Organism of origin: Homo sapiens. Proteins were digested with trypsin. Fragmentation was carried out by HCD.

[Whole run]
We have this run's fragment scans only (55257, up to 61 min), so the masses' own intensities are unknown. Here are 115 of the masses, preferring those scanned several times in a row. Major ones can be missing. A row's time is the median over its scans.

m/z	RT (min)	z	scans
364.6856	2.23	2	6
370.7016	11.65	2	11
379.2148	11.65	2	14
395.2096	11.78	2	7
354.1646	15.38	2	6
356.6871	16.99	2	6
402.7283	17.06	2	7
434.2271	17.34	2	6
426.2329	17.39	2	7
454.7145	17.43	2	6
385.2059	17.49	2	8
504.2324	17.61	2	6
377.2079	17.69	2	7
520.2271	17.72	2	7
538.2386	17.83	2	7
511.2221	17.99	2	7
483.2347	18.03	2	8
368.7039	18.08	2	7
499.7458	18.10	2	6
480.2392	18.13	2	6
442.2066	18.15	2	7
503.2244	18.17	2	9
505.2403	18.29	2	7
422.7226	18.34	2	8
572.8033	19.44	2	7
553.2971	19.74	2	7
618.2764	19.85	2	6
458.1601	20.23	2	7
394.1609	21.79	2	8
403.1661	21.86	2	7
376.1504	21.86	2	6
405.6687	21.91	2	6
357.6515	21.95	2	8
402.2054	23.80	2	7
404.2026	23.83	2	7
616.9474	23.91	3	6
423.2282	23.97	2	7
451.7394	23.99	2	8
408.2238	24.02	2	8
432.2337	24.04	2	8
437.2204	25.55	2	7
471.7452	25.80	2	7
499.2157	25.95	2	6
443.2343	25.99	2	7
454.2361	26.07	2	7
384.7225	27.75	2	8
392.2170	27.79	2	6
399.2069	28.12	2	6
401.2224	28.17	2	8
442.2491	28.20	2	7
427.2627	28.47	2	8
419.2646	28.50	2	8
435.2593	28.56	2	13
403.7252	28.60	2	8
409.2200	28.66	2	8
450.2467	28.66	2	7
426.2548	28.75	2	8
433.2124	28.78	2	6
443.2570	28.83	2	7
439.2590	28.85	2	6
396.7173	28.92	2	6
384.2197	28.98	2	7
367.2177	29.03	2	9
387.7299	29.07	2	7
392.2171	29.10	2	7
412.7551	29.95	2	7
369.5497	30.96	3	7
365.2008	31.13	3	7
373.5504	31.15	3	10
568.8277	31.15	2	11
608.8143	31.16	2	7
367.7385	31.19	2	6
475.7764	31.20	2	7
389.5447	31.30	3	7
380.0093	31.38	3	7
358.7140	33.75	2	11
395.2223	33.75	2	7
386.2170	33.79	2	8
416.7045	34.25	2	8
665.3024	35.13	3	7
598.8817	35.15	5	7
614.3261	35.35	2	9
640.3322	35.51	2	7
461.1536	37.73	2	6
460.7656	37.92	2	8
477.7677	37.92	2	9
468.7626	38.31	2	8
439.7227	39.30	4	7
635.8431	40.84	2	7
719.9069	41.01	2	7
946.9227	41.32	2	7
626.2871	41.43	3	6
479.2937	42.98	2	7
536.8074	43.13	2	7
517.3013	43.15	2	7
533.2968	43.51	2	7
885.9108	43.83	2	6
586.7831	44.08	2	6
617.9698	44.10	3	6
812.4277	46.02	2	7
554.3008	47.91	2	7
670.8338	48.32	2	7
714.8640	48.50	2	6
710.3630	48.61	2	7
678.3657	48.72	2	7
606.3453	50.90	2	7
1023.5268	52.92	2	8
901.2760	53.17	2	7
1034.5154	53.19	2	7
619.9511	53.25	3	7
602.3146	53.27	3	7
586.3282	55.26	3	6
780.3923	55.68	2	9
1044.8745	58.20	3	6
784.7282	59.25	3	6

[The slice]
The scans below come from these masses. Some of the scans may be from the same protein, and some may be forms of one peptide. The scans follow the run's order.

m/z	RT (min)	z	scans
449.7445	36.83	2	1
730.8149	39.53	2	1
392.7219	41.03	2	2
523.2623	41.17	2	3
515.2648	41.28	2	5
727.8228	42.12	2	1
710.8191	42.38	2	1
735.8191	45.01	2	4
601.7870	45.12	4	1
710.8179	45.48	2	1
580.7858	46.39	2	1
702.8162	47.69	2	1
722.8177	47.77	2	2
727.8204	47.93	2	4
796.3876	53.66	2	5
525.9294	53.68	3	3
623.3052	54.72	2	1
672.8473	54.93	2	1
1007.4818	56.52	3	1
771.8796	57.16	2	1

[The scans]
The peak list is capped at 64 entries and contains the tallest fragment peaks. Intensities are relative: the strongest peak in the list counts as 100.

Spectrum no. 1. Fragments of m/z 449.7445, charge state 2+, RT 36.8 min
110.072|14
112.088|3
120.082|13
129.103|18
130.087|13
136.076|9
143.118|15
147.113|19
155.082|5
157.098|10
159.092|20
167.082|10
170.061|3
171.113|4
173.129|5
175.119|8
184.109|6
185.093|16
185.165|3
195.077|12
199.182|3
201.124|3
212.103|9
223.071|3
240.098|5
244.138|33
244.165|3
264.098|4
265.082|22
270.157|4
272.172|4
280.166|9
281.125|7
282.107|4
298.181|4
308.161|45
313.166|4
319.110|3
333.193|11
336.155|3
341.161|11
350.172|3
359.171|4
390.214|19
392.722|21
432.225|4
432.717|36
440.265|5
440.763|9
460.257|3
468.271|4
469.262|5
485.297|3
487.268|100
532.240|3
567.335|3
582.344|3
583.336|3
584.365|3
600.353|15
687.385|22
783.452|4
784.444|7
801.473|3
Suggested sequence: NPSLPGWK - 99%
Source protein: Phosphoenolpyruvate carboxykinase, cytosolic [GTP] (PCK1, P35558)
Peak annotations: 487.268 [y_4], 244.138 [y_4++], 687.385 [y_6], 392.722 [y_7++], 159.092 [imm W], 390.214 [y_3], 147.113 [y_1], 129.103 [y_1-H2O], 185.093 [internal-PS], 600.353 [y_5], 130.087 [y_1-NH3], 195.077 [b_2-NH3], 341.161 [internal-PGW], 333.193 [y_2], 157.098 [internal-PS-CO], 167.082 [internal-PS-H2O], 212.103 [b_2], 784.444 [y_7], 281.125 [b_3-H2O], 184.109 [a_2], 173.129 [internal-SL-CO], 155.082 [internal-PG], 282.107 [b_3-NH3], 201.124 [internal-SL]

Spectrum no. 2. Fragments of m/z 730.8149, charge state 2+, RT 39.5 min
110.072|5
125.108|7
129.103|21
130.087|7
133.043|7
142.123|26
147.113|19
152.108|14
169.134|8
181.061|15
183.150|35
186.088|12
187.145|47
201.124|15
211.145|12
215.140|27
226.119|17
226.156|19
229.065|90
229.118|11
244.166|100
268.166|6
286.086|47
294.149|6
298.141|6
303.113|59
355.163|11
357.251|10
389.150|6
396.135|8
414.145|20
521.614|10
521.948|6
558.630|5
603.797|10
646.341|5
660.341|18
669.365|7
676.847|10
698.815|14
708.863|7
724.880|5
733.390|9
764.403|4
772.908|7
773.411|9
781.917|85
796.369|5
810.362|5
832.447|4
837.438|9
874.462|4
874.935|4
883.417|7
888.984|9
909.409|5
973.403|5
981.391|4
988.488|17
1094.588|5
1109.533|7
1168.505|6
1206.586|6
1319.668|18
Suggested sequence: VEC[Carbamidomethyl]VGDDIAWM[Oxidation]K, carrying a sodium ion in place of a proton (+21.982 Da) at an undetermined site - 40%
Source protein: Phosphoenolpyruvate carboxykinase, cytosolic [GTP] (PCK1, P35558), if the peptide is right
Peak annotations: 129.103 [y_1-H2O], 147.113 [y_1], 201.124 [a_2], 698.815 [p-CH4SO++], 229.118 [b_2], 133.043 [imm C(cam)], 130.087 [y_1-NH3], 389.150 [b_3], 294.149 [y_2], 1168.505 [y_10-CH4SO], 973.403 [y_8], 909.409 [y_8-CH4SO], 981.391 [b_9]

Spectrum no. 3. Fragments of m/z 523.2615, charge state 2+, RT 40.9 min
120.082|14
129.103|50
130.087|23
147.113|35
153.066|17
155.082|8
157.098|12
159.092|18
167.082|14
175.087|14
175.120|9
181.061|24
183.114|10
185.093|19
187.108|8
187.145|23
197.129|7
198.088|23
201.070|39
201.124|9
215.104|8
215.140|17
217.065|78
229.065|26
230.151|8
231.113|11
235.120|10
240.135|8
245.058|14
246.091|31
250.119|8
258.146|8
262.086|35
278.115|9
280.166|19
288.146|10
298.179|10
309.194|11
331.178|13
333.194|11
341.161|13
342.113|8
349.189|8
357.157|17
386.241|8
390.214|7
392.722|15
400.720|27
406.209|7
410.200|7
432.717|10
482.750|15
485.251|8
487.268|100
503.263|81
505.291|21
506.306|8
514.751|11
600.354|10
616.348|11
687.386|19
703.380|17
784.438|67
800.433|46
Compared with scan 1, the neutral mass is about 147.03 Da heavier. Shared peaks include scan 1's y_1, y_2 and y_3.
Suggested sequence: MNPSLP[Oxidation]GWK - 65%; or MNPSLPGW[Oxidation]K - 30%
Source protein: Phosphoenolpyruvate carboxykinase, cytosolic [GTP] (PCK1, P35558)
Peak annotations (first sequence): 503.263 [y_4], 129.103 [y_1-H2O], 800.433 [y_7], 147.113 [y_1], 246.091 [b_2], 400.720 [y_7++], 229.065 [b_2-NH3], 130.087 [y_1-NH3], 280.166 [internal-PSL-H2O], 159.092 [imm W], 357.157 [internal-P[Oxidation]GW], 703.380 [y_6], 333.194 [y_2], 616.348 [y_5], 514.751 [p-NH3++], 298.179 [internal-PSL], 485.251 [y_4-H2O], 390.214 [y_3]

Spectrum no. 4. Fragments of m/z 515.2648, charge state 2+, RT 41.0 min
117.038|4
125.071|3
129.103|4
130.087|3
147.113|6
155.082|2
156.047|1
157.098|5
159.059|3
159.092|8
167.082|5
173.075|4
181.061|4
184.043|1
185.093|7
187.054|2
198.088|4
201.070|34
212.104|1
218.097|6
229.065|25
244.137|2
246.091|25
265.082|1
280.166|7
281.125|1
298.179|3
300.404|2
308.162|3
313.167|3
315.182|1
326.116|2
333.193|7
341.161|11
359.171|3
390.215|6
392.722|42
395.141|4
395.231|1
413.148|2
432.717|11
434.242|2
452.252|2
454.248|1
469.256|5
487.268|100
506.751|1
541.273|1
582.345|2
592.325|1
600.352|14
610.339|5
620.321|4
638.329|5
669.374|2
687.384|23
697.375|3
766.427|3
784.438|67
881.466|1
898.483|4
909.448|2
Compared with scan 1, this peptide measures about 131.04 Da heavier. Shared peaks include that scan's y_2, y_3, y_4, y_4++, y_5, y_6, y_7 and y_7++.
Suggested sequence: MNPSLPGWK - 99%
Source protein: Phosphoenolpyruvate carboxykinase, cytosolic [GTP] (PCK1, P35558)
Peak annotations: 487.268 [y_4], 784.438 [y_7], 392.722 [y_7++], 229.065 [b_2-NH3], 246.091 [b_2], 687.384 [y_6], 600.352 [y_5], 341.161 [internal-PGW], 159.092 [imm W], 333.193 [y_2], 185.093 [internal-PS], 280.166 [internal-PSL-H2O], 390.215 [y_3], 147.113 [y_1], 218.097 [a_2], 167.082 [internal-PS-H2O], 638.329 [internal-PSLPGW], 469.256 [y_4-H2O], 157.098 [internal-PS-CO], 898.483 [y_8], 129.103 [y_1-H2O], 766.427 [y_7-H2O], 298.179 [internal-PSL], 130.087 [y_1-NH3], 244.137 [y_4++], 155.082 [internal-PG], 669.374 [y_6-H2O], 326.116 [b_3-NH3], 452.252 [internal-PSLPG], 413.148 [b_4-NH3], 212.104 [internal-NP], 506.751 [p-NH3++], 454.248 [internal-LPGW], 315.182 [y_2-H2O], 395.231 [internal-PSLP]

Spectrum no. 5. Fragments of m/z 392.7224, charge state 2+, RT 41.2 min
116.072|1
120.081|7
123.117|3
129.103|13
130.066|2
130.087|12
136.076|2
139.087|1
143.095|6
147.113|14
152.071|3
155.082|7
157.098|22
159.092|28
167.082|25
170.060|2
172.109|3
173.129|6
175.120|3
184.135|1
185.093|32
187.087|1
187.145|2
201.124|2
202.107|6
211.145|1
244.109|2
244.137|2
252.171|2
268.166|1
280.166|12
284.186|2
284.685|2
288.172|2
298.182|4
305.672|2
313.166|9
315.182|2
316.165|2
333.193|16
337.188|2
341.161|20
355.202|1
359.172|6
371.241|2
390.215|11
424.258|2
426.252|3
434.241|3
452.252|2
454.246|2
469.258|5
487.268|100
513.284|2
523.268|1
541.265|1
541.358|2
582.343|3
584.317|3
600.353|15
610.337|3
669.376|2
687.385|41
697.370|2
Against scan 1, the neutral mass is about 114.04 Da lighter. The peaks in common include scan 1's y_1, y_2, y_3, y_4, y_4++, y_5 and y_6.
Suggested sequence: PSLPGWK - 99%
Source protein: Phosphoenolpyruvate carboxykinase, cytosolic [GTP] (PCK1, P35558)
Peak annotations: 487.268 [y_4], 687.385 [y_6], 185.093 [b_2], 159.092 [imm W], 167.082 [b_2-H2O], 157.098 [a_2], 341.161 [internal-PGW], 333.193 [y_2], 600.353 [y_5], 147.113 [y_1], 129.103 [y_1-H2O], 280.166 [b_3-H2O], 130.087 [y_1-NH3], 390.215 [y_3], 155.082 [internal-PG], 173.129 [internal-SL-CO], 469.258 [y_4-H2O], 434.241 [b_5-H2O], 316.165 [y_2-NH3], 452.252 [b_5], 315.182 [y_2-H2O], 454.246 [internal-LPGW], 201.124 [internal-SL], 244.109 [internal-GW], 244.137 [y_4++], 669.376 [y_6-H2O], 424.258 [a_5], 355.202 [internal-SLPG], 211.145 [internal-LP], 268.166 [internal-LPG]

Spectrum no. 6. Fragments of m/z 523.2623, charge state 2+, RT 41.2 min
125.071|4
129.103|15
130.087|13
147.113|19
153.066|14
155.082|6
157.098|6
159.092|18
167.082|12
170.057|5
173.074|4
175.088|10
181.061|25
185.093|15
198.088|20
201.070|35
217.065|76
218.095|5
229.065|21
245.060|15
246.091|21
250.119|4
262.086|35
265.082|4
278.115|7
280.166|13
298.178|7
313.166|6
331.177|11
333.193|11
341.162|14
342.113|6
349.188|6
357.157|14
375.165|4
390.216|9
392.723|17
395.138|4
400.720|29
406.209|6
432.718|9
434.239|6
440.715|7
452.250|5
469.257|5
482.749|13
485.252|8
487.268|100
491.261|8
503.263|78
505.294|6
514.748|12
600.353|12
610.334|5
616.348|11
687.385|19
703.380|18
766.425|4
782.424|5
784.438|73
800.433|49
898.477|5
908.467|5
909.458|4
Suggested sequence: M[Oxidation]NPSLPGWK - 50%; or MNPSLP[Oxidation]GWK - 25%; or MNPSLPGW[Oxidation]K - 20%
Source protein: Phosphoenolpyruvate carboxykinase, cytosolic [GTP] (PCK1, P35558)
Peak annotations (first sequence): 487.268 [y_4], 784.438 [y_7], 262.086 [b_2], 198.088 [b_2-CH4SO], 687.385 [y_6], 147.113 [y_1], 159.092 [imm W], 392.723 [y_7++], 245.060 [b_2-NH3], 129.103 [y_1-H2O], 341.162 [internal-PGW], 280.166 [internal-PSL-H2O], 130.087 [y_1-NH3], 514.748 [p-NH3++], 600.353 [y_5], 333.193 [y_2], 390.216 [y_3], 491.261 [p-CH4SO++], 298.178 [internal-PSL], 342.113 [b_3-NH3], 469.257 [y_4-H2O], 898.477 [y_8], 452.250 [internal-PSLPG], 766.425 [y_7-H2O]

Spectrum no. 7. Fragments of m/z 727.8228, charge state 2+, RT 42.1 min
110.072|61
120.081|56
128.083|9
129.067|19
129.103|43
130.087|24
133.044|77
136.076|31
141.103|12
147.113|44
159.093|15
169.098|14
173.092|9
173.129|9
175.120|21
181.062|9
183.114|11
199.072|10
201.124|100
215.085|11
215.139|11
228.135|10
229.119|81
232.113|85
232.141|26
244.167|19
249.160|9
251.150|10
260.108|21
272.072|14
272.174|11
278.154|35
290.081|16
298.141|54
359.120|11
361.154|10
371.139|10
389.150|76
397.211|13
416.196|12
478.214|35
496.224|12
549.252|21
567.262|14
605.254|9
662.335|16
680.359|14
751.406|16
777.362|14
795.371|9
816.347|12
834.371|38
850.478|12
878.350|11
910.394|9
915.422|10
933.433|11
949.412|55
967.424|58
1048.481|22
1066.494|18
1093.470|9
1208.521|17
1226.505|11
Suggested sequence: VEC[Carbamidomethyl]VGDDIAW[Dioxidation]MK - 90%
Source protein: Phosphoenolpyruvate carboxykinase, cytosolic [GTP] (PCK1, P35558)
Peak annotations: 201.124 [a_2], 232.113 [internal-C[Carbamidomethyl]V-CO], 229.119 [b_2], 133.044 [imm C(cam)], 389.150 [b_3], 967.424 [y_8], 949.412 [y_8-H2O], 147.113 [y_1], 129.103 [y_1-H2O], 478.214 [y_3-H2O], 278.154 [y_2], 130.087 [y_1-NH3], 1048.481 [y_9-H2O], 260.108 [internal-C[Carbamidomethyl]V], 549.252 [y_4-H2O], 1066.494 [y_9], 1208.521 [y_10-H2O], 290.081 [internal-EC[Carbamidomethyl]], 159.093 [imm W], 272.072 [internal-EC[Carbamidomethyl]-H2O], 567.262 [y_4], 777.362 [y_6-H2O], 496.224 [y_3], 371.139 [b_3-H2O], 361.154 [a_3], 795.371 [y_6], 605.254 [y_10-NH3++], 910.394 [y_7]

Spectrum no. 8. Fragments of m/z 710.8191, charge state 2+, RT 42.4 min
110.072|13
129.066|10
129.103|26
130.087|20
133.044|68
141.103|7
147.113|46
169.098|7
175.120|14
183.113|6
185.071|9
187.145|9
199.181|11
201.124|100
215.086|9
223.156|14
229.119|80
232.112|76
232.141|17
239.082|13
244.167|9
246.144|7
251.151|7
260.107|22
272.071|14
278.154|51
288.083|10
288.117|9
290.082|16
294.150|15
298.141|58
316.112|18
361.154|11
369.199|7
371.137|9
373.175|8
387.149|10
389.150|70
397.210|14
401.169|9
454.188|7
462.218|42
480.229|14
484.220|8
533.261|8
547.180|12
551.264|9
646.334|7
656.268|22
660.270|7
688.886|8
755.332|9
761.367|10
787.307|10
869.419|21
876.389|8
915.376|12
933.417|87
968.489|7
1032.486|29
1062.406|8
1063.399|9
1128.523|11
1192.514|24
Suggested sequence: VEC[Carbamidomethyl]VGDD[Dehydrated]IAWM[Oxidation]K - 50%; or VEC[Carbamidomethyl]VGDD[Dehydrated]IAW[Oxidation]MK - 30%
Source protein: Phosphoenolpyruvate carboxykinase, cytosolic [GTP] (PCK1, P35558), if the peptide is right
Peak annotations (first sequence): 201.124 [a_2], 933.417 [y_8], 229.119 [b_2], 232.112 [internal-C[Carbamidomethyl]V-CO], 389.150 [b_3], 133.044 [imm C(cam)], 147.113 [y_1], 462.218 [y_3-H2O], 1032.486 [y_9], 129.103 [y_1-H2O], 1192.514 [y_10], 260.107 [internal-C[Carbamidomethyl]V], 869.419 [y_8-CH4SO], 130.087 [y_1-NH3], 290.082 [internal-EC[Carbamidomethyl]], 294.150 [y_2], 480.229 [y_3], 272.071 [internal-EC[Carbamidomethyl]-H2O], 1128.523 [y_10-CH4SO], 361.154 [a_3], 761.367 [y_6], 551.264 [y_4], 371.137 [b_3-H2O], 876.389 [y_7], 968.489 [y_9-CH4SO], 660.270 [b_6]

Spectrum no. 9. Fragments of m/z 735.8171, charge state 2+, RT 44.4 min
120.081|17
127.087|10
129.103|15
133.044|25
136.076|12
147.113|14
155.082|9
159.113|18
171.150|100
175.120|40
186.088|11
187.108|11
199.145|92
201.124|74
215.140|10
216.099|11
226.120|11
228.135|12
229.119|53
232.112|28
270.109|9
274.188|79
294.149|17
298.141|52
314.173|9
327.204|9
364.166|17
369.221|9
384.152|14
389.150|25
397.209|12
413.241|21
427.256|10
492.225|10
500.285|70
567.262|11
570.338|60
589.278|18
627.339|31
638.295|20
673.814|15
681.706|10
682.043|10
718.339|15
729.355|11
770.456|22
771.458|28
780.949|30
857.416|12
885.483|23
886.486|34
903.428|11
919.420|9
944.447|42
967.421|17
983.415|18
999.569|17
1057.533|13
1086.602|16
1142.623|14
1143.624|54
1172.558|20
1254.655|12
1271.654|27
Suggested sequence: VEC[Carbamidomethyl]VGDDIAW[Dioxidation]M[Oxidation]K - 35%
Source protein: Phosphoenolpyruvate carboxykinase, cytosolic [GTP] (PCK1, P35558), if the peptide is right
Peak annotations: 201.124 [a_2], 229.119 [b_2], 389.150 [b_3], 133.044 [imm C(cam)], 983.415 [y_8], 294.149 [y_2], 129.103 [y_1-H2O], 147.113 [y_1], 919.420 [y_8-CH4SO]

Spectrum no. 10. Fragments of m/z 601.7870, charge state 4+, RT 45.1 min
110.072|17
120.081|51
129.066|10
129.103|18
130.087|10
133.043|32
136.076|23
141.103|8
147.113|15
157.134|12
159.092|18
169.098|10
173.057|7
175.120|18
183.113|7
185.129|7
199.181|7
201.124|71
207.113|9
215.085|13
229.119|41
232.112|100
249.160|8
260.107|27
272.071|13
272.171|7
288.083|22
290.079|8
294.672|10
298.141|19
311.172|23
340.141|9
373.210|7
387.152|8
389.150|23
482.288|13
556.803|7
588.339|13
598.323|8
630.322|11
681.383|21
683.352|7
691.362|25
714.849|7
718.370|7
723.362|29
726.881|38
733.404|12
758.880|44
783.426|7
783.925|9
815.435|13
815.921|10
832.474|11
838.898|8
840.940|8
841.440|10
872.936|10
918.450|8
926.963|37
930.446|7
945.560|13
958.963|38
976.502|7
Suggested sequence: VEC[Carbamidomethyl]VGDDIAWMK[Carbamidomethyl]FDAQGHLR - 50%; or VEC[Carbamidomethyl]VGDDIAWM[Carbamidomethyl]KFDAQGHLR - 20%
Source protein: Phosphoenolpyruvate carboxykinase, cytosolic [GTP] (PCK1, P35558), if the peptide is right
Peak annotations (first sequence): 201.124 [a_2], 120.081 [imm F], 758.880 [y_12++], 229.119 [b_2], 958.963 [y_16++], 133.043 [imm C(cam)], 723.362 [y_11++], 389.150 [b_3], 288.083 [internal-GDD], 681.383 [y_6], 175.120 [y_1], 159.092 [imm W], 110.072 [imm H], 482.288 [y_4], 630.322 [y_10++], 872.936 [y_14++], 387.152 [internal-VGDD], 714.849 [y_11-NH3++], 930.446 [y_15++]

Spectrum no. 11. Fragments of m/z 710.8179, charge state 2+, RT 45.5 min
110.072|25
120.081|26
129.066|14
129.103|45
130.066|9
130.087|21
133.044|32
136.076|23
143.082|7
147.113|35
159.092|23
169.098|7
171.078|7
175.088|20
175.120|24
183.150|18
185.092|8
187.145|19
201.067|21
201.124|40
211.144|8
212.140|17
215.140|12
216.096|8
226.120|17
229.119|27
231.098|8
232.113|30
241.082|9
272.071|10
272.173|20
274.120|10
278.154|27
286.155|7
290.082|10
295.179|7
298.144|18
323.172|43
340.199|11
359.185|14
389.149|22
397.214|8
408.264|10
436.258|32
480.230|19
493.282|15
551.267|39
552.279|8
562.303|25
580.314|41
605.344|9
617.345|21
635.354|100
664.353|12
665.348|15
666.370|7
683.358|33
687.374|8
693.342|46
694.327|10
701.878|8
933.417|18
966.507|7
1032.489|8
Compared with scan 7, this peptide measures about 34.01 Da lighter. The peaks in common include that scan's b_2, b_3, y_1 and y_2. Shifted by that mass: that scan's y_8 to 933.417, y_9 to 1032.489.
Suggested sequence: VEC[Carbamidomethyl]VGD[Dehydrated]DIAW[Oxidation]MK - 75%; or VEC[Carbamidomethyl]VGDD[Dehydrated]IAWM[Oxidation]K - 5%; or VEC[Carbamidomethyl]VGD[Dehydrated]DIAWM[Oxidation]K - 5%
Source protein: Phosphoenolpyruvate carboxykinase, cytosolic [GTP] (PCK1, P35558)
Peak annotations (first sequence): 129.103 [y_1-H2O], 201.124 [a_2], 551.267 [y_4], 147.113 [y_1], 133.044 [imm C(cam)], 278.154 [y_2], 229.119 [b_2], 159.092 [imm W], 389.149 [b_3], 130.087 [y_1-NH3], 480.230 [y_3], 933.417 [y_8], 664.353 [y_5], 1032.489 [y_9]

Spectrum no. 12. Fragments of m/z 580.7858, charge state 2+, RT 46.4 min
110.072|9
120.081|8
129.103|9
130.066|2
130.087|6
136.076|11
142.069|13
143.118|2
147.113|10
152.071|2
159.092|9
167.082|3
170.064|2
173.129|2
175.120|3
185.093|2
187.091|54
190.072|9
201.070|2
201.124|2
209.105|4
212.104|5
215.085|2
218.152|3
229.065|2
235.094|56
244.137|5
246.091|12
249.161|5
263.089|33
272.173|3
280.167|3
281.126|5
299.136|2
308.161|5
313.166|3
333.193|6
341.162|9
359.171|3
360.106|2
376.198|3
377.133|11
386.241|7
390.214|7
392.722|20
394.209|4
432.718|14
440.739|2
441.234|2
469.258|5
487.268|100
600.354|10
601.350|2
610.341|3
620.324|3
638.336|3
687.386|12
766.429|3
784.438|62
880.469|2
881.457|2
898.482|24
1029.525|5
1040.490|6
Compared with scan 4, this peptide measures about 131.04 Da heavier. The peaks in common include that scan's y_2, y_3, y_4, y_5, y_6, y_7, y_7++ and y_8. Moved by the same mass: scan 4's b_2 to 377.133 (b_3 here).
Suggested sequence: MMNPSLPGWK - 99%
Source protein: Phosphoenolpyruvate carboxykinase, cytosolic [GTP] (PCK1, P35558)
Peak annotations: 487.268 [y_4], 784.438 [y_7], 235.094 [a_2], 263.089 [b_2], 898.482 [y_8], 392.722 [y_7++], 246.091 [internal-MN], 687.386 [y_6], 377.133 [b_3], 600.354 [y_5], 147.113 [y_1], 129.103 [y_1-H2O], 159.092 [imm W], 341.162 [internal-PGW], 390.214 [y_3], 130.087 [y_1-NH3], 333.193 [y_2], 212.104 [internal-NP], 281.126 [internal-NPS-H2O], 1029.525 [y_9], 469.258 [y_4-H2O], 167.082 [internal-PS-H2O], 638.336 [internal-PSLPGW], 766.429 [y_7-H2O], 440.739 [y_8-H2O++], 881.457 [y_8-NH3], 173.129 [internal-SL-CO], 360.106 [b_3-NH3], 201.124 [internal-SL], 185.093 [internal-PS], 441.234 [y_8-NH3++], 299.136 [internal-NPS], 880.469 [y_8-H2O]

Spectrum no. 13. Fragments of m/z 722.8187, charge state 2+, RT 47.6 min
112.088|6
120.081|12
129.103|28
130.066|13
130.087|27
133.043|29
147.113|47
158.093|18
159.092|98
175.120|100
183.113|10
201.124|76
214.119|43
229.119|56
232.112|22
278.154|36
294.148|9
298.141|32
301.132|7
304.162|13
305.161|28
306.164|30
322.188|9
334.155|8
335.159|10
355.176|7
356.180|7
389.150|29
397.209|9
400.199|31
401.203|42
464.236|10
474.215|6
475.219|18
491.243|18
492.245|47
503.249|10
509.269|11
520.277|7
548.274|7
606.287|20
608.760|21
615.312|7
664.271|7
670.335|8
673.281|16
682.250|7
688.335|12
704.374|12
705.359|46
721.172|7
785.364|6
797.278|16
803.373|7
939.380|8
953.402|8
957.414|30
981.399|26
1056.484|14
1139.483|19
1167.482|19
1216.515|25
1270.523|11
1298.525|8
Against scan 7, the neutral mass is about 10.01 Da lighter. Shared peaks include scan 7's b_2, b_3, y_1 and y_2. Shifted by that mass: scan 7's y_6 to 785.364, y_8 to 957.414, y_9 to 1056.484.
Suggested sequence: VEC[Carbamidomethyl]VGDDIAWMK plus a sodium ion in place of a proton (+21.982 Da), site not determined - 90%
Source protein: Phosphoenolpyruvate carboxykinase, cytosolic [GTP] (PCK1, P35558)
Peak annotations: 159.092 [imm W], 201.124 [a_2], 229.119 [b_2], 147.113 [y_1], 278.154 [y_2], 957.414 [y_8], 389.150 [b_3], 133.043 [imm C(cam)], 129.103 [y_1-H2O], 130.087 [y_1-NH3], 981.399 [b_9], 1216.515 [y_10], 608.760 [y_10++], 1167.482 [b_10], 1139.483 [a_10], 673.281 [y_11++], 797.278 [b_7], 1056.484 [y_9], 1270.523 [a_11], 464.236 [y_3], 953.402 [a_9], 1298.525 [b_11], 664.271 [y_11-H2O++], 785.364 [y_6]

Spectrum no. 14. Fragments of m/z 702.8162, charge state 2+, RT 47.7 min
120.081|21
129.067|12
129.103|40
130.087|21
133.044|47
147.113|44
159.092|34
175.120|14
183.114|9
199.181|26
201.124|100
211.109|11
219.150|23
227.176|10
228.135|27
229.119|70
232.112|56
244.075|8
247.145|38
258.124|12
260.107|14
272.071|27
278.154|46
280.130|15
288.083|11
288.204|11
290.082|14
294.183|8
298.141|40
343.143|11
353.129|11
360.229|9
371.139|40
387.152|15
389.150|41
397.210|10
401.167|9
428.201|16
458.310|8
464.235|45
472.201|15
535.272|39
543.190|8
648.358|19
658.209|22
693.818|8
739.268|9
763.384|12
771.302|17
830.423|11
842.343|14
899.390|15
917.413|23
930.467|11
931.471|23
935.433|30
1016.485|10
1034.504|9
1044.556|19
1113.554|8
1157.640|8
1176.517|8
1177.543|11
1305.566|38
Against scan 13, the neutral mass is about 40.01 Da lighter. The peaks in common include that scan's b_2, b_3, y_1, y_2 and y_3. Shifted by that mass: that scan's y_8 to 917.413, y_9 to 1016.485, y_10 to 1176.517.
Suggested sequence: VEC[Carbamidomethyl]VGD[Dehydrated]DIAWMK - 60%; or VE[Dehydrated]C[Carbamidomethyl]VGDDIAWMK - 15%
Source protein: Phosphoenolpyruvate carboxykinase, cytosolic [GTP] (PCK1, P35558), if the peptide is right
Peak annotations (first sequence): 201.124 [a_2], 229.119 [b_2], 232.112 [internal-C[Carbamidomethyl]V-CO], 133.044 [imm C(cam)], 278.154 [y_2], 464.235 [y_3], 147.113 [y_1], 389.150 [b_3], 129.103 [y_1-H2O], 371.139 [b_3-H2O], 535.272 [y_4], 1305.566 [y_11], 159.092 [imm W], 272.071 [internal-EC[Carbamidomethyl]-H2O], 917.413 [y_8], 130.087 [y_1-NH3], 648.358 [y_5], 260.107 [internal-C[Carbamidomethyl]V], 290.082 [internal-EC[Carbamidomethyl]], 763.384 [y_6], 258.124 [internal-AW], 211.109 [b_2-H2O], 1016.485 [y_9], 739.268 [b_7-H2O], 693.818 [p-H2O++], 1176.517 [y_10]

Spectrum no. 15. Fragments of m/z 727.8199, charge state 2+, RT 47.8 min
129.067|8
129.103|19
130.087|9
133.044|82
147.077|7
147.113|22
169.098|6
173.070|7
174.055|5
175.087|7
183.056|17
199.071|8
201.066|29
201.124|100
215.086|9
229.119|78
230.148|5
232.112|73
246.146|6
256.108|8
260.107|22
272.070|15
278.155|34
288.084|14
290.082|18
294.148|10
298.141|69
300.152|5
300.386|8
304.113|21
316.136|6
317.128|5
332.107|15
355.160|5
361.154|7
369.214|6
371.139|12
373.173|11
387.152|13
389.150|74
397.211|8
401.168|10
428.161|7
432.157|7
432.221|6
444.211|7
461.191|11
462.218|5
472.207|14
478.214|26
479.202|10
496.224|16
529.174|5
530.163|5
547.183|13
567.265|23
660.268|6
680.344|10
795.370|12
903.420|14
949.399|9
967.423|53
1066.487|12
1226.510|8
Same precursor as scan 7, but 6 min later. The peaks in common include that scan's b_3, y_1, y_2, y_3, y_4, y_6, y_8 and y_9.
Suggested sequence: VEC[Carbamidomethyl]VGDDIAW[Dioxidation]MK - 90%
Source protein: Phosphoenolpyruvate carboxykinase, cytosolic [GTP] (PCK1, P35558)
Peak annotations: 201.124 [a_2], 133.044 [imm C(cam)], 229.119 [b_2], 389.150 [b_3], 232.112 [internal-C[Carbamidomethyl]V-CO], 967.423 [y_8], 278.155 [y_2], 478.214 [y_3-H2O], 567.265 [y_4], 260.107 [internal-C[Carbamidomethyl]V], 147.113 [y_1], 129.103 [y_1-H2O], 290.082 [internal-EC[Carbamidomethyl]], 496.224 [y_3], 272.070 [internal-EC[Carbamidomethyl]-H2O], 288.084 [internal-GDD], 387.152 [internal-VGDD], 371.139 [b_3-H2O], 1066.487 [y_9], 795.370 [y_6], 479.202 [y_3-NH3], 401.168 [internal-GDDI], 680.344 [y_5], 130.087 [y_1-NH3], 1226.510 [y_10], 432.157 [internal-C[Carbamidomethyl]VGD], 361.154 [a_3], 660.268 [b_6], 317.128 [internal-C[Carbamidomethyl]VG]

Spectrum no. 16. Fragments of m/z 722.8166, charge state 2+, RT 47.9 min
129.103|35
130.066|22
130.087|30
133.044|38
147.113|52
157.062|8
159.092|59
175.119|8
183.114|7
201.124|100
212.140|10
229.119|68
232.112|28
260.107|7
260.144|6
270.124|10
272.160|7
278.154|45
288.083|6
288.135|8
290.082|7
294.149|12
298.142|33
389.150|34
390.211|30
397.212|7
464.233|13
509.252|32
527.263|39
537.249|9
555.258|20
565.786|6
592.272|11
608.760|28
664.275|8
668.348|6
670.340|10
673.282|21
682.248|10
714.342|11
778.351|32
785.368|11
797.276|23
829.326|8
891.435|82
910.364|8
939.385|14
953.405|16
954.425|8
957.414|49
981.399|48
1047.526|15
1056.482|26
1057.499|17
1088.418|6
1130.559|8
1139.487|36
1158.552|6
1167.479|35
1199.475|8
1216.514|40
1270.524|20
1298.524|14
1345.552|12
The same precursor as scan 13 and at about the same time. A modification may sit on another residue here, which would move the fragments between the two sites. Recurring here: scan 13's y_1, y_2, y_3, y_8, y_9, y_10, y_10++ and y_11++.
Suggested sequence: VEC[Carbamidomethyl]VGDDIAWMK with a sodium ion in place of a proton (+21.982 Da); the site is not settled - 90%
Source protein: Phosphoenolpyruvate carboxykinase, cytosolic [GTP] (PCK1, P35558)
Peak annotations: 201.124 [a_2], 229.119 [b_2], 159.092 [imm W], 147.113 [y_1], 957.414 [y_8], 981.399 [b_9], 278.154 [y_2], 1216.514 [y_10], 133.044 [imm C(cam)], 1139.487 [a_10], 1167.479 [b_10], 129.103 [y_1-H2O], 389.150 [b_3], 130.087 [y_1-NH3], 232.112 [internal-C[Carbamidomethyl]V-CO], 608.760 [y_10++], 1056.482 [y_9], 797.276 [b_7], 673.282 [y_11++], 1270.524 [a_11], 953.405 [a_9], 1298.524 [b_11], 464.233 [y_3], 1345.552 [y_11], 682.248 [b_6], 910.364 [b_8], 664.275 [y_11-H2O++], 260.107 [internal-C[Carbamidomethyl]V], 290.082 [internal-EC[Carbamidomethyl]], 260.144 [y_2-H2O]

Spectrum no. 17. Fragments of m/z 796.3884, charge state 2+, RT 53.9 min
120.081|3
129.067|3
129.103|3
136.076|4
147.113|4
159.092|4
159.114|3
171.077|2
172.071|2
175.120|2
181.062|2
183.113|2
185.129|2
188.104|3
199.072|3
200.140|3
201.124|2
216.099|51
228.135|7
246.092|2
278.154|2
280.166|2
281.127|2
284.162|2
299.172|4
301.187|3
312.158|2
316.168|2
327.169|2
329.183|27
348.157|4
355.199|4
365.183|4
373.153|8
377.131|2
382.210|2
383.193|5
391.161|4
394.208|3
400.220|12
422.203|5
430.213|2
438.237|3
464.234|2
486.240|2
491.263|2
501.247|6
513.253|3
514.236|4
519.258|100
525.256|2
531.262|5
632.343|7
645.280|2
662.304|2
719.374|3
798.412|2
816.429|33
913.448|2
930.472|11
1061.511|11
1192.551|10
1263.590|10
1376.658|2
Suggested sequence: TNLAMMNPSLPGW[Dioxidation]K - 90%
Source protein: Phosphoenolpyruvate carboxykinase, cytosolic [GTP] (PCK1, P35558)
Peak annotations: 519.258 [y_4], 216.099 [b_2], 816.429 [y_7], 329.183 [b_3], 400.220 [b_4], 930.472 [y_8], 1061.511 [y_9], 1263.590 [y_11], 1192.551 [y_10], 373.153 [internal-PGW[Dioxidation]], 632.343 [y_5], 228.135 [internal-NL], 501.247 [y_4-H2O], 422.203 [y_3], 531.262 [b_5], 383.193 [b_4-NH3], 355.199 [internal-SLPG], 147.113 [y_1], 159.092 [imm W], 514.236 [b_5-NH3], 348.157 [y_2-NH3], 299.172 [internal-NLA], 365.183 [y_2], 199.072 [b_2-NH3], 129.103 [y_1-H2O], 188.104 [a_2], 719.374 [y_6], 200.140 [internal-NL-CO], 301.187 [a_3], 513.253 [b_5-H2O], 377.131 [internal-MMN], 246.092 [internal-MN], 201.124 [internal-SL], 183.113 [internal-SL-H2O], 316.168 [internal-LAM], 382.210 [b_4-H2O], 662.304 [b_6], 185.129 [internal-LA], 798.412 [y_7-H2O], 645.280 [b_6-NH3], 913.448 [y_8-NH3], 486.240 [internal-LPGW[Dioxidation]], 430.213 [internal-NLAM], 312.158 [b_3-NH3]

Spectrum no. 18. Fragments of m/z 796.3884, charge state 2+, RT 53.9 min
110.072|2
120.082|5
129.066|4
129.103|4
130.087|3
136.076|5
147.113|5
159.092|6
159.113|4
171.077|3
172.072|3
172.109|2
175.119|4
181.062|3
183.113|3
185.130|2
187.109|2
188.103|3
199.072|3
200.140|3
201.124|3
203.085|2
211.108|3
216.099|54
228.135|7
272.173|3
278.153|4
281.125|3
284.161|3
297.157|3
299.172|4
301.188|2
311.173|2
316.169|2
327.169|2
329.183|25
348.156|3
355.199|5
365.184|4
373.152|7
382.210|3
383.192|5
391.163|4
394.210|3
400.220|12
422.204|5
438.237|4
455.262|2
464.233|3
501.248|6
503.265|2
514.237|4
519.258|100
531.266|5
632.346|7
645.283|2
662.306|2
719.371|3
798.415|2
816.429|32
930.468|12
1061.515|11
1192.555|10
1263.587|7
Same precursor as scan 17 and at about the same time. Recurring here: scan 17's y_4, y_5, y_6, y_7, y_8, y_9, y_10 and y_11.
Suggested sequence: TNLAMMNPSLPGW[Dioxidation]K - 90%
Source protein: Phosphoenolpyruvate carboxykinase, cytosolic [GTP] (PCK1, P35558)
Peak annotations: 519.258 [y_4], 216.099 [b_2], 816.429 [y_7], 329.183 [b_3], 400.220 [b_4], 930.468 [y_8], 1061.515 [y_9], 1192.555 [y_10], 228.135 [internal-NL], 1263.587 [y_11], 373.152 [internal-PGW[Dioxidation]], 632.346 [y_5], 159.092 [imm W], 501.248 [y_4-H2O], 147.113 [y_1], 422.204 [y_3], 531.266 [b_5], 355.199 [internal-SLPG], 383.192 [b_4-NH3], 365.184 [y_2], 514.237 [b_5-NH3], 129.103 [y_1-H2O], 299.172 [internal-NLA], 183.113 [internal-SL-H2O], 200.140 [internal-NL-CO], 348.156 [y_2-NH3], 719.371 [y_6], 382.210 [b_4-H2O], 199.072 [b_2-NH3], 130.087 [y_1-NH3], 188.103 [a_2], 201.124 [internal-SL], 503.265 [a_5], 662.306 [b_6], 316.169 [internal-LAM], 645.283 [b_6-NH3], 185.130 [internal-LA], 798.415 [y_7-H2O], 311.173 [b_3-H2O], 203.085 [internal-AM], 301.188 [a_3]

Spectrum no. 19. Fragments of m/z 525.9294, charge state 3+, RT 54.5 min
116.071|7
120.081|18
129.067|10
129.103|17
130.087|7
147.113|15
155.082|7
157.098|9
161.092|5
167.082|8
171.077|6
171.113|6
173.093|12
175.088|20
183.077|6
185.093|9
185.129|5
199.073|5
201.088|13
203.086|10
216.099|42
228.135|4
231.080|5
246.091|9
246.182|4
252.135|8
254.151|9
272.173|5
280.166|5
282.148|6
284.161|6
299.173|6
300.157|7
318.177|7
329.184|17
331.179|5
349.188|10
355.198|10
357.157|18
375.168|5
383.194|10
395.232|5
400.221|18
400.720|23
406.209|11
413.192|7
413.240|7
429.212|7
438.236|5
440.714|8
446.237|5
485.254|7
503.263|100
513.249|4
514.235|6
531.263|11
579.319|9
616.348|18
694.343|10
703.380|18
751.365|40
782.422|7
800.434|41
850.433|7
Relative to scan 17, this peptide measures about 16.00 Da lighter. Recurring here: that scan's b_2, b_3, b_4, b_5 and y_1. Shifted by that mass: scan 17's y_2 to 349.188, y_3 to 406.209, y_4 to 503.263, y_5 to 616.348, y_6 to 703.380.
Suggested sequence: TNLAMMNPSLPGW[Oxidation]K - 90%
Source protein: Phosphoenolpyruvate carboxykinase, cytosolic [GTP] (PCK1, P35558)
Peak annotations: 503.263 [y_4], 216.099 [b_2], 800.434 [y_7], 400.720 [y_7++], 616.348 [y_5], 703.380 [y_6], 400.221 [b_4], 357.157 [internal-PGW[Oxidation]], 129.103 [y_1-H2O], 329.184 [b_3], 147.113 [y_1], 531.263 [b_5], 406.209 [y_3], 349.188 [y_2], 355.198 [internal-SLPG], 383.194 [b_4-NH3], 203.086 [internal-AM], 157.098 [internal-PS-CO], 185.093 [internal-PS], 246.091 [internal-MN], 252.135 [y_4++], 167.082 [internal-PS-H2O], 485.254 [y_4-H2O], 155.082 [internal-PG], 130.087 [y_1-NH3], 782.422 [y_7-H2O], 514.235 [b_5-NH3], 299.173 [internal-NLA], 331.179 [y_2-H2O], 185.129 [internal-LA], 199.073 [b_2-NH3], 395.232 [internal-PSLP], 228.135 [internal-NL], 513.249 [b_5-H2O]

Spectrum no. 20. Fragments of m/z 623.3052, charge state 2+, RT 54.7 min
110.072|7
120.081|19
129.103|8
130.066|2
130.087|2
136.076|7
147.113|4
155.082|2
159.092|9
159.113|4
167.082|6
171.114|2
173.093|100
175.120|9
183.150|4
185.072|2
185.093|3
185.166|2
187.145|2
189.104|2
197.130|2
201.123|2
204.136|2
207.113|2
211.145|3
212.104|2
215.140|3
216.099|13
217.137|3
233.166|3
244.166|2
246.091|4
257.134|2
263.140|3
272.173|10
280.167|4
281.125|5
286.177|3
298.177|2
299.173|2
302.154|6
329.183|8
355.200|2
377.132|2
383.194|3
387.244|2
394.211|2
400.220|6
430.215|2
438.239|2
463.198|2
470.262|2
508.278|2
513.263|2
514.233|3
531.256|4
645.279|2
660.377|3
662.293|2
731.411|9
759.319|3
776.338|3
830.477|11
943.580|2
Compared with scan 19, the neutral mass is about 330.17 Da lighter. Shared peaks include that scan's b_2, b_3, b_4 and b_5. Moved by the same mass: scan 19's y_4 to 173.093 (y_2 here), y_5 to 286.177 (y_3 here), y_7 to 470.262 (y_5 here).
Suggested sequence: TNLAMMNPSLPG - 99%
Source protein: Phosphoenolpyruvate carboxykinase, cytosolic [GTP] (PCK1, P35558)
Peak annotations: 173.093 [y_2], 216.099 [b_2], 329.183 [b_3], 167.082 [internal-PS-H2O], 400.220 [b_4], 531.256 [b_5], 246.091 [internal-MN], 183.150 [internal-LP-CO], 280.167 [internal-PSL-H2O], 286.177 [y_3], 759.319 [b_7-NH3], 776.338 [b_7], 211.145 [internal-LP], 185.093 [internal-PS], 383.194 [b_4-NH3], 514.233 [b_5-NH3], 299.173 [internal-NLA], 645.279 [b_6-NH3], 201.123 [internal-SL], 355.200 [y_4-H2O], 298.177 [internal-PSL], 377.132 [internal-MMN], 212.104 [internal-NP], 155.082 [y_2-H2O], 470.262 [y_5], 430.215 [internal-NLAM]

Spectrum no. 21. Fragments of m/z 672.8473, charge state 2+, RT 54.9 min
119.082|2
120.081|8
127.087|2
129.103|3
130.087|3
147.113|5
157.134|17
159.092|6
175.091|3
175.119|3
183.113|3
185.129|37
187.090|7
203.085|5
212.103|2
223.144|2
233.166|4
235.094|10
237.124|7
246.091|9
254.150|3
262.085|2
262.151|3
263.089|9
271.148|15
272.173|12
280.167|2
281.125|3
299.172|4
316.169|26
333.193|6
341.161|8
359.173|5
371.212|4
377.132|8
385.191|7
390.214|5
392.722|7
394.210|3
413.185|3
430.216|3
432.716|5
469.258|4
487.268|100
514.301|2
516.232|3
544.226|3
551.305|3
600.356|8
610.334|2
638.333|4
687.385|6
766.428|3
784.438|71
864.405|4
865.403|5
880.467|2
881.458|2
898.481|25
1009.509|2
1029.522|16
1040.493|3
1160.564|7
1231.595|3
Relative to scan 12, the neutral mass is about 184.12 Da heavier. The peaks in common include that scan's y_3, y_4, y_5, y_6, y_7, y_7++, y_8 and y_9.
Suggested sequence: LAMMNPSLPGWK - 99%
Source protein: Phosphoenolpyruvate carboxykinase, cytosolic [GTP] (PCK1, P35558)
Peak annotations: 487.268 [y_4], 784.438 [y_7], 185.129 [b_2], 316.169 [b_3], 898.481 [y_8], 157.134 [a_2], 1029.522 [y_9], 235.094 [internal-MM-CO], 263.089 [internal-MM], 246.091 [internal-MN], 377.132 [internal-MMN], 341.161 [internal-PGW], 600.356 [y_5], 392.722 [y_7++], 1160.564 [y_10], 687.385 [y_6], 159.092 [imm W], 333.193 [y_2], 147.113 [y_1], 390.214 [y_3], 203.085 [internal-AM], 469.258 [y_4-H2O], 638.333 [internal-PSLPGW], 129.103 [y_1-H2O], 1231.595 [y_11], 130.087 [y_1-NH3], 175.091 [internal-AM-CO], 544.226 [b_5-NH3], 766.428 [y_7-H2O], 212.103 [internal-NP], 880.467 [y_8-H2O], 881.458 [y_8-NH3]

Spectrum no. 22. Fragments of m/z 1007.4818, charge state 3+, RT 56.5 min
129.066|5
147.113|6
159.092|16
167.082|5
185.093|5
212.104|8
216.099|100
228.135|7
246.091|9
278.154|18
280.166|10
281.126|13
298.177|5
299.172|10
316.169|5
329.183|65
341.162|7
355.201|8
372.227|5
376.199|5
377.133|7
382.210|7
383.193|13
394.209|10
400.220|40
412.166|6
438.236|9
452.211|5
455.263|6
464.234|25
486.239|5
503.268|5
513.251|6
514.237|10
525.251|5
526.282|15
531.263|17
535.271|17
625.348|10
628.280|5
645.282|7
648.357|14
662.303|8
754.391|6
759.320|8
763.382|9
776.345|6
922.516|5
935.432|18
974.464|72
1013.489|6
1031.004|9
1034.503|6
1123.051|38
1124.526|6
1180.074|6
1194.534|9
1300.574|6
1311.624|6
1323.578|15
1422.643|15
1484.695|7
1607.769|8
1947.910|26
Against scan 20, this peptide measures about 1774.83 Da heavier. The peaks in common include that scan's b_2, b_3, b_4, b_5 and b_7. Moved by the same mass: scan 20's y_2 to 1947.910 (y_16 here).
Suggested sequence: TNLAMMNPSLPGWK[Carbamidomethyl]VEC[Carbamidomethyl]VGDDIAWMK - 90%
Source protein: Phosphoenolpyruvate carboxykinase, cytosolic [GTP] (PCK1, P35558)
Peak annotations: 216.099 [b_2], 974.464 [y_16++], 329.183 [b_3], 400.220 [b_4], 1123.051 [y_19++], 1947.910 [y_16], 464.234 [y_3], 935.432 [y_8], 278.154 [y_2], 531.263 [b_5], 535.271 [y_4], 159.092 [imm W], 526.282 [internal-PGWK[Carbamidomethyl]], 1323.578 [y_11], 1422.643 [y_12], 648.357 [y_5], 383.193 [b_4-NH3], 514.237 [b_5-NH3], 280.166 [internal-PSL-H2O], 299.172 [internal-NLA], 625.348 [internal-PGWK[Carbamidomethyl]V], 246.091 [internal-MN], 763.382 [y_6], 1031.004 [y_17++], 1194.534 [y_10], 662.303 [b_6], 355.201 [internal-SLPG], 759.320 [b_7-NH3], 1607.769 [y_13], 212.104 [internal-NP], 377.133 [internal-MMN], 645.282 [b_6-NH3], 228.135 [internal-NL], 382.210 [b_4-H2O], 341.162 [internal-PGW], 1180.074 [y_20++], 754.391 [internal-PGWK[Carbamidomethyl]VE], 513.251 [b_5-H2O], 147.113 [y_1], 776.345 [b_7], 1034.503 [y_9], 372.227 [a_4], 298.177 [internal-PSL], 316.169 [y_5-NH3++], 167.082 [internal-PS-H2O], 503.268 [a_5], 185.093 [internal-PS], 486.239 [internal-DIAW]

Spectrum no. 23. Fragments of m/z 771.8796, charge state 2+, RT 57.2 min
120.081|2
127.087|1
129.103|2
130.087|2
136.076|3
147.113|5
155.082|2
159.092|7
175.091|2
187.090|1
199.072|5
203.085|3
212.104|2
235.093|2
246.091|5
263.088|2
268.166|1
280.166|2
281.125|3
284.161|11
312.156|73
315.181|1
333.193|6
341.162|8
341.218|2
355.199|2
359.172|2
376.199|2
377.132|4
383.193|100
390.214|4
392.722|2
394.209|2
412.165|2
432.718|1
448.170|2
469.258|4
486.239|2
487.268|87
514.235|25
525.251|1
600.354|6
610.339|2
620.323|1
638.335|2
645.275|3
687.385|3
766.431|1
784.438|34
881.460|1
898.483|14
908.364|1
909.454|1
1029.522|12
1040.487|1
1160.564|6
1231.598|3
Relative to scan 21, this peptide measures about 198.06 Da heavier. The peaks in common include scan 21's y_5, y_6, y_7, y_7++, y_8, y_9, y_10 and y_11. Shifted by that mass: scan 21's b_2 to 383.193 (b_4 here), b_3 to 514.235 (b_5 here).
Suggested sequence: TN[Ammonia-loss]LAMMNPSLPGWK - 75%
Source protein: Phosphoenolpyruvate carboxykinase, cytosolic [GTP] (PCK1, P35558), if the peptide is right
Peak annotations: 383.193 [b_4], 487.268 [y_4], 312.156 [b_3], 784.438 [y_7], 514.235 [b_5], 898.483 [y_8], 1029.522 [y_9], 284.161 [a_3], 341.162 [internal-PGW], 159.092 [imm W], 1160.564 [y_10], 333.193 [y_2], 600.354 [y_5], 246.091 [internal-MN], 199.072 [b_2], 147.113 [y_1], 390.214 [y_3], 377.132 [internal-MMN], 469.258 [y_4-H2O], 203.085 [internal-AM], 645.275 [b_6], 687.385 [y_6], 1231.598 [y_11], 175.091 [internal-AM-CO], 355.199 [a_4], 638.335 [internal-PSLPGW], 130.087 [y_1-NH3], 235.093 [internal-MM-CO], 263.088 [internal-MM], 129.103 [y_1-H2O], 392.722 [y_7++], 212.104 [internal-NP], 486.239 [a_5], 155.082 [internal-PG], 448.170 [internal-AMMN], 766.431 [y_7-H2O], 881.460 [y_8-NH3], 127.087 [internal-PG-CO], 315.181 [y_2-H2O], 268.166 [internal-LPG]

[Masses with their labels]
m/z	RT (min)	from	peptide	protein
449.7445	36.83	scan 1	NPSLPGWK	PCK1
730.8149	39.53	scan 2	VEC[Carbamidomethyl]VGDDIAWM[Oxidation]K + a sodium ion in place of a proton (+21.982 Da) (site open) (only a guess)	PCK1, if the peptide is right
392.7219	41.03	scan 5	PSLPGWK	PCK1
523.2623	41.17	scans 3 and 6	MNPSLP[Oxidation]GWK (site uncertain)	PCK1
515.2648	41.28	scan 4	MNPSLPGWK	PCK1
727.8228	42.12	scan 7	VEC[Carbamidomethyl]VGDDIAW[Dioxidation]MK	PCK1
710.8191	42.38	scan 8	VEC[Carbamidomethyl]VGDD[Dehydrated]IAWM[Oxidation]K (only a guess)	PCK1, if the peptide is right
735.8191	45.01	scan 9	VEC[Carbamidomethyl]VGDDIAW[Dioxidation]M[Oxidation]K (only a guess)	PCK1, if the peptide is right
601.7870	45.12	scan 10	VEC[Carbamidomethyl]VGDDIAWMK[Carbamidomethyl]FDAQGHLR (uncertain)	PCK1, if the peptide is right
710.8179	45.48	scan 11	VEC[Carbamidomethyl]VGD[Dehydrated]DIAW[Oxidation]MK (site uncertain)	PCK1
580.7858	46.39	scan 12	MMNPSLPGWK	PCK1
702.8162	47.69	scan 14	VEC[Carbamidomethyl]VGD[Dehydrated]DIAWMK (uncertain)	PCK1, if the peptide is right
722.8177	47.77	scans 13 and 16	VEC[Carbamidomethyl]VGDDIAWMK with a sodium ion in place of a proton (+21.982 Da); the site is not settled	PCK1
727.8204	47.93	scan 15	VEC[Carbamidomethyl]VGDDIAW[Dioxidation]MK	PCK1
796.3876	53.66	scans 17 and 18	TNLAMMNPSLPGW[Dioxidation]K	PCK1
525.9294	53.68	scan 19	TNLAMMNPSLPGW[Oxidation]K	PCK1
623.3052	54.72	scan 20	TNLAMMNPSLPG	PCK1
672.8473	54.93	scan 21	LAMMNPSLPGWK	PCK1
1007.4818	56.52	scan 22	TNLAMMNPSLPGWK[Carbamidomethyl]VEC[Carbamidomethyl]VGDDIAWMK	PCK1
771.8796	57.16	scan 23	TN[Ammonia-loss]LAMMNPSLPGWK (uncertain)	PCK1, if the peptide is right

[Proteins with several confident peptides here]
- Scans 1, 3, 4, 5, 6, 7, 11, 12, 13, 15, 16, 17, 18, 19, 20, 21 and 22: 9 peptides of Phosphoenolpyruvate carboxykinase, cytosolic [GTP] (PCK1, P35558). These scans cover residues 291-316 of its 622 residues. Scans 2, 8, 9, 10, 14 and 23 may belong here too.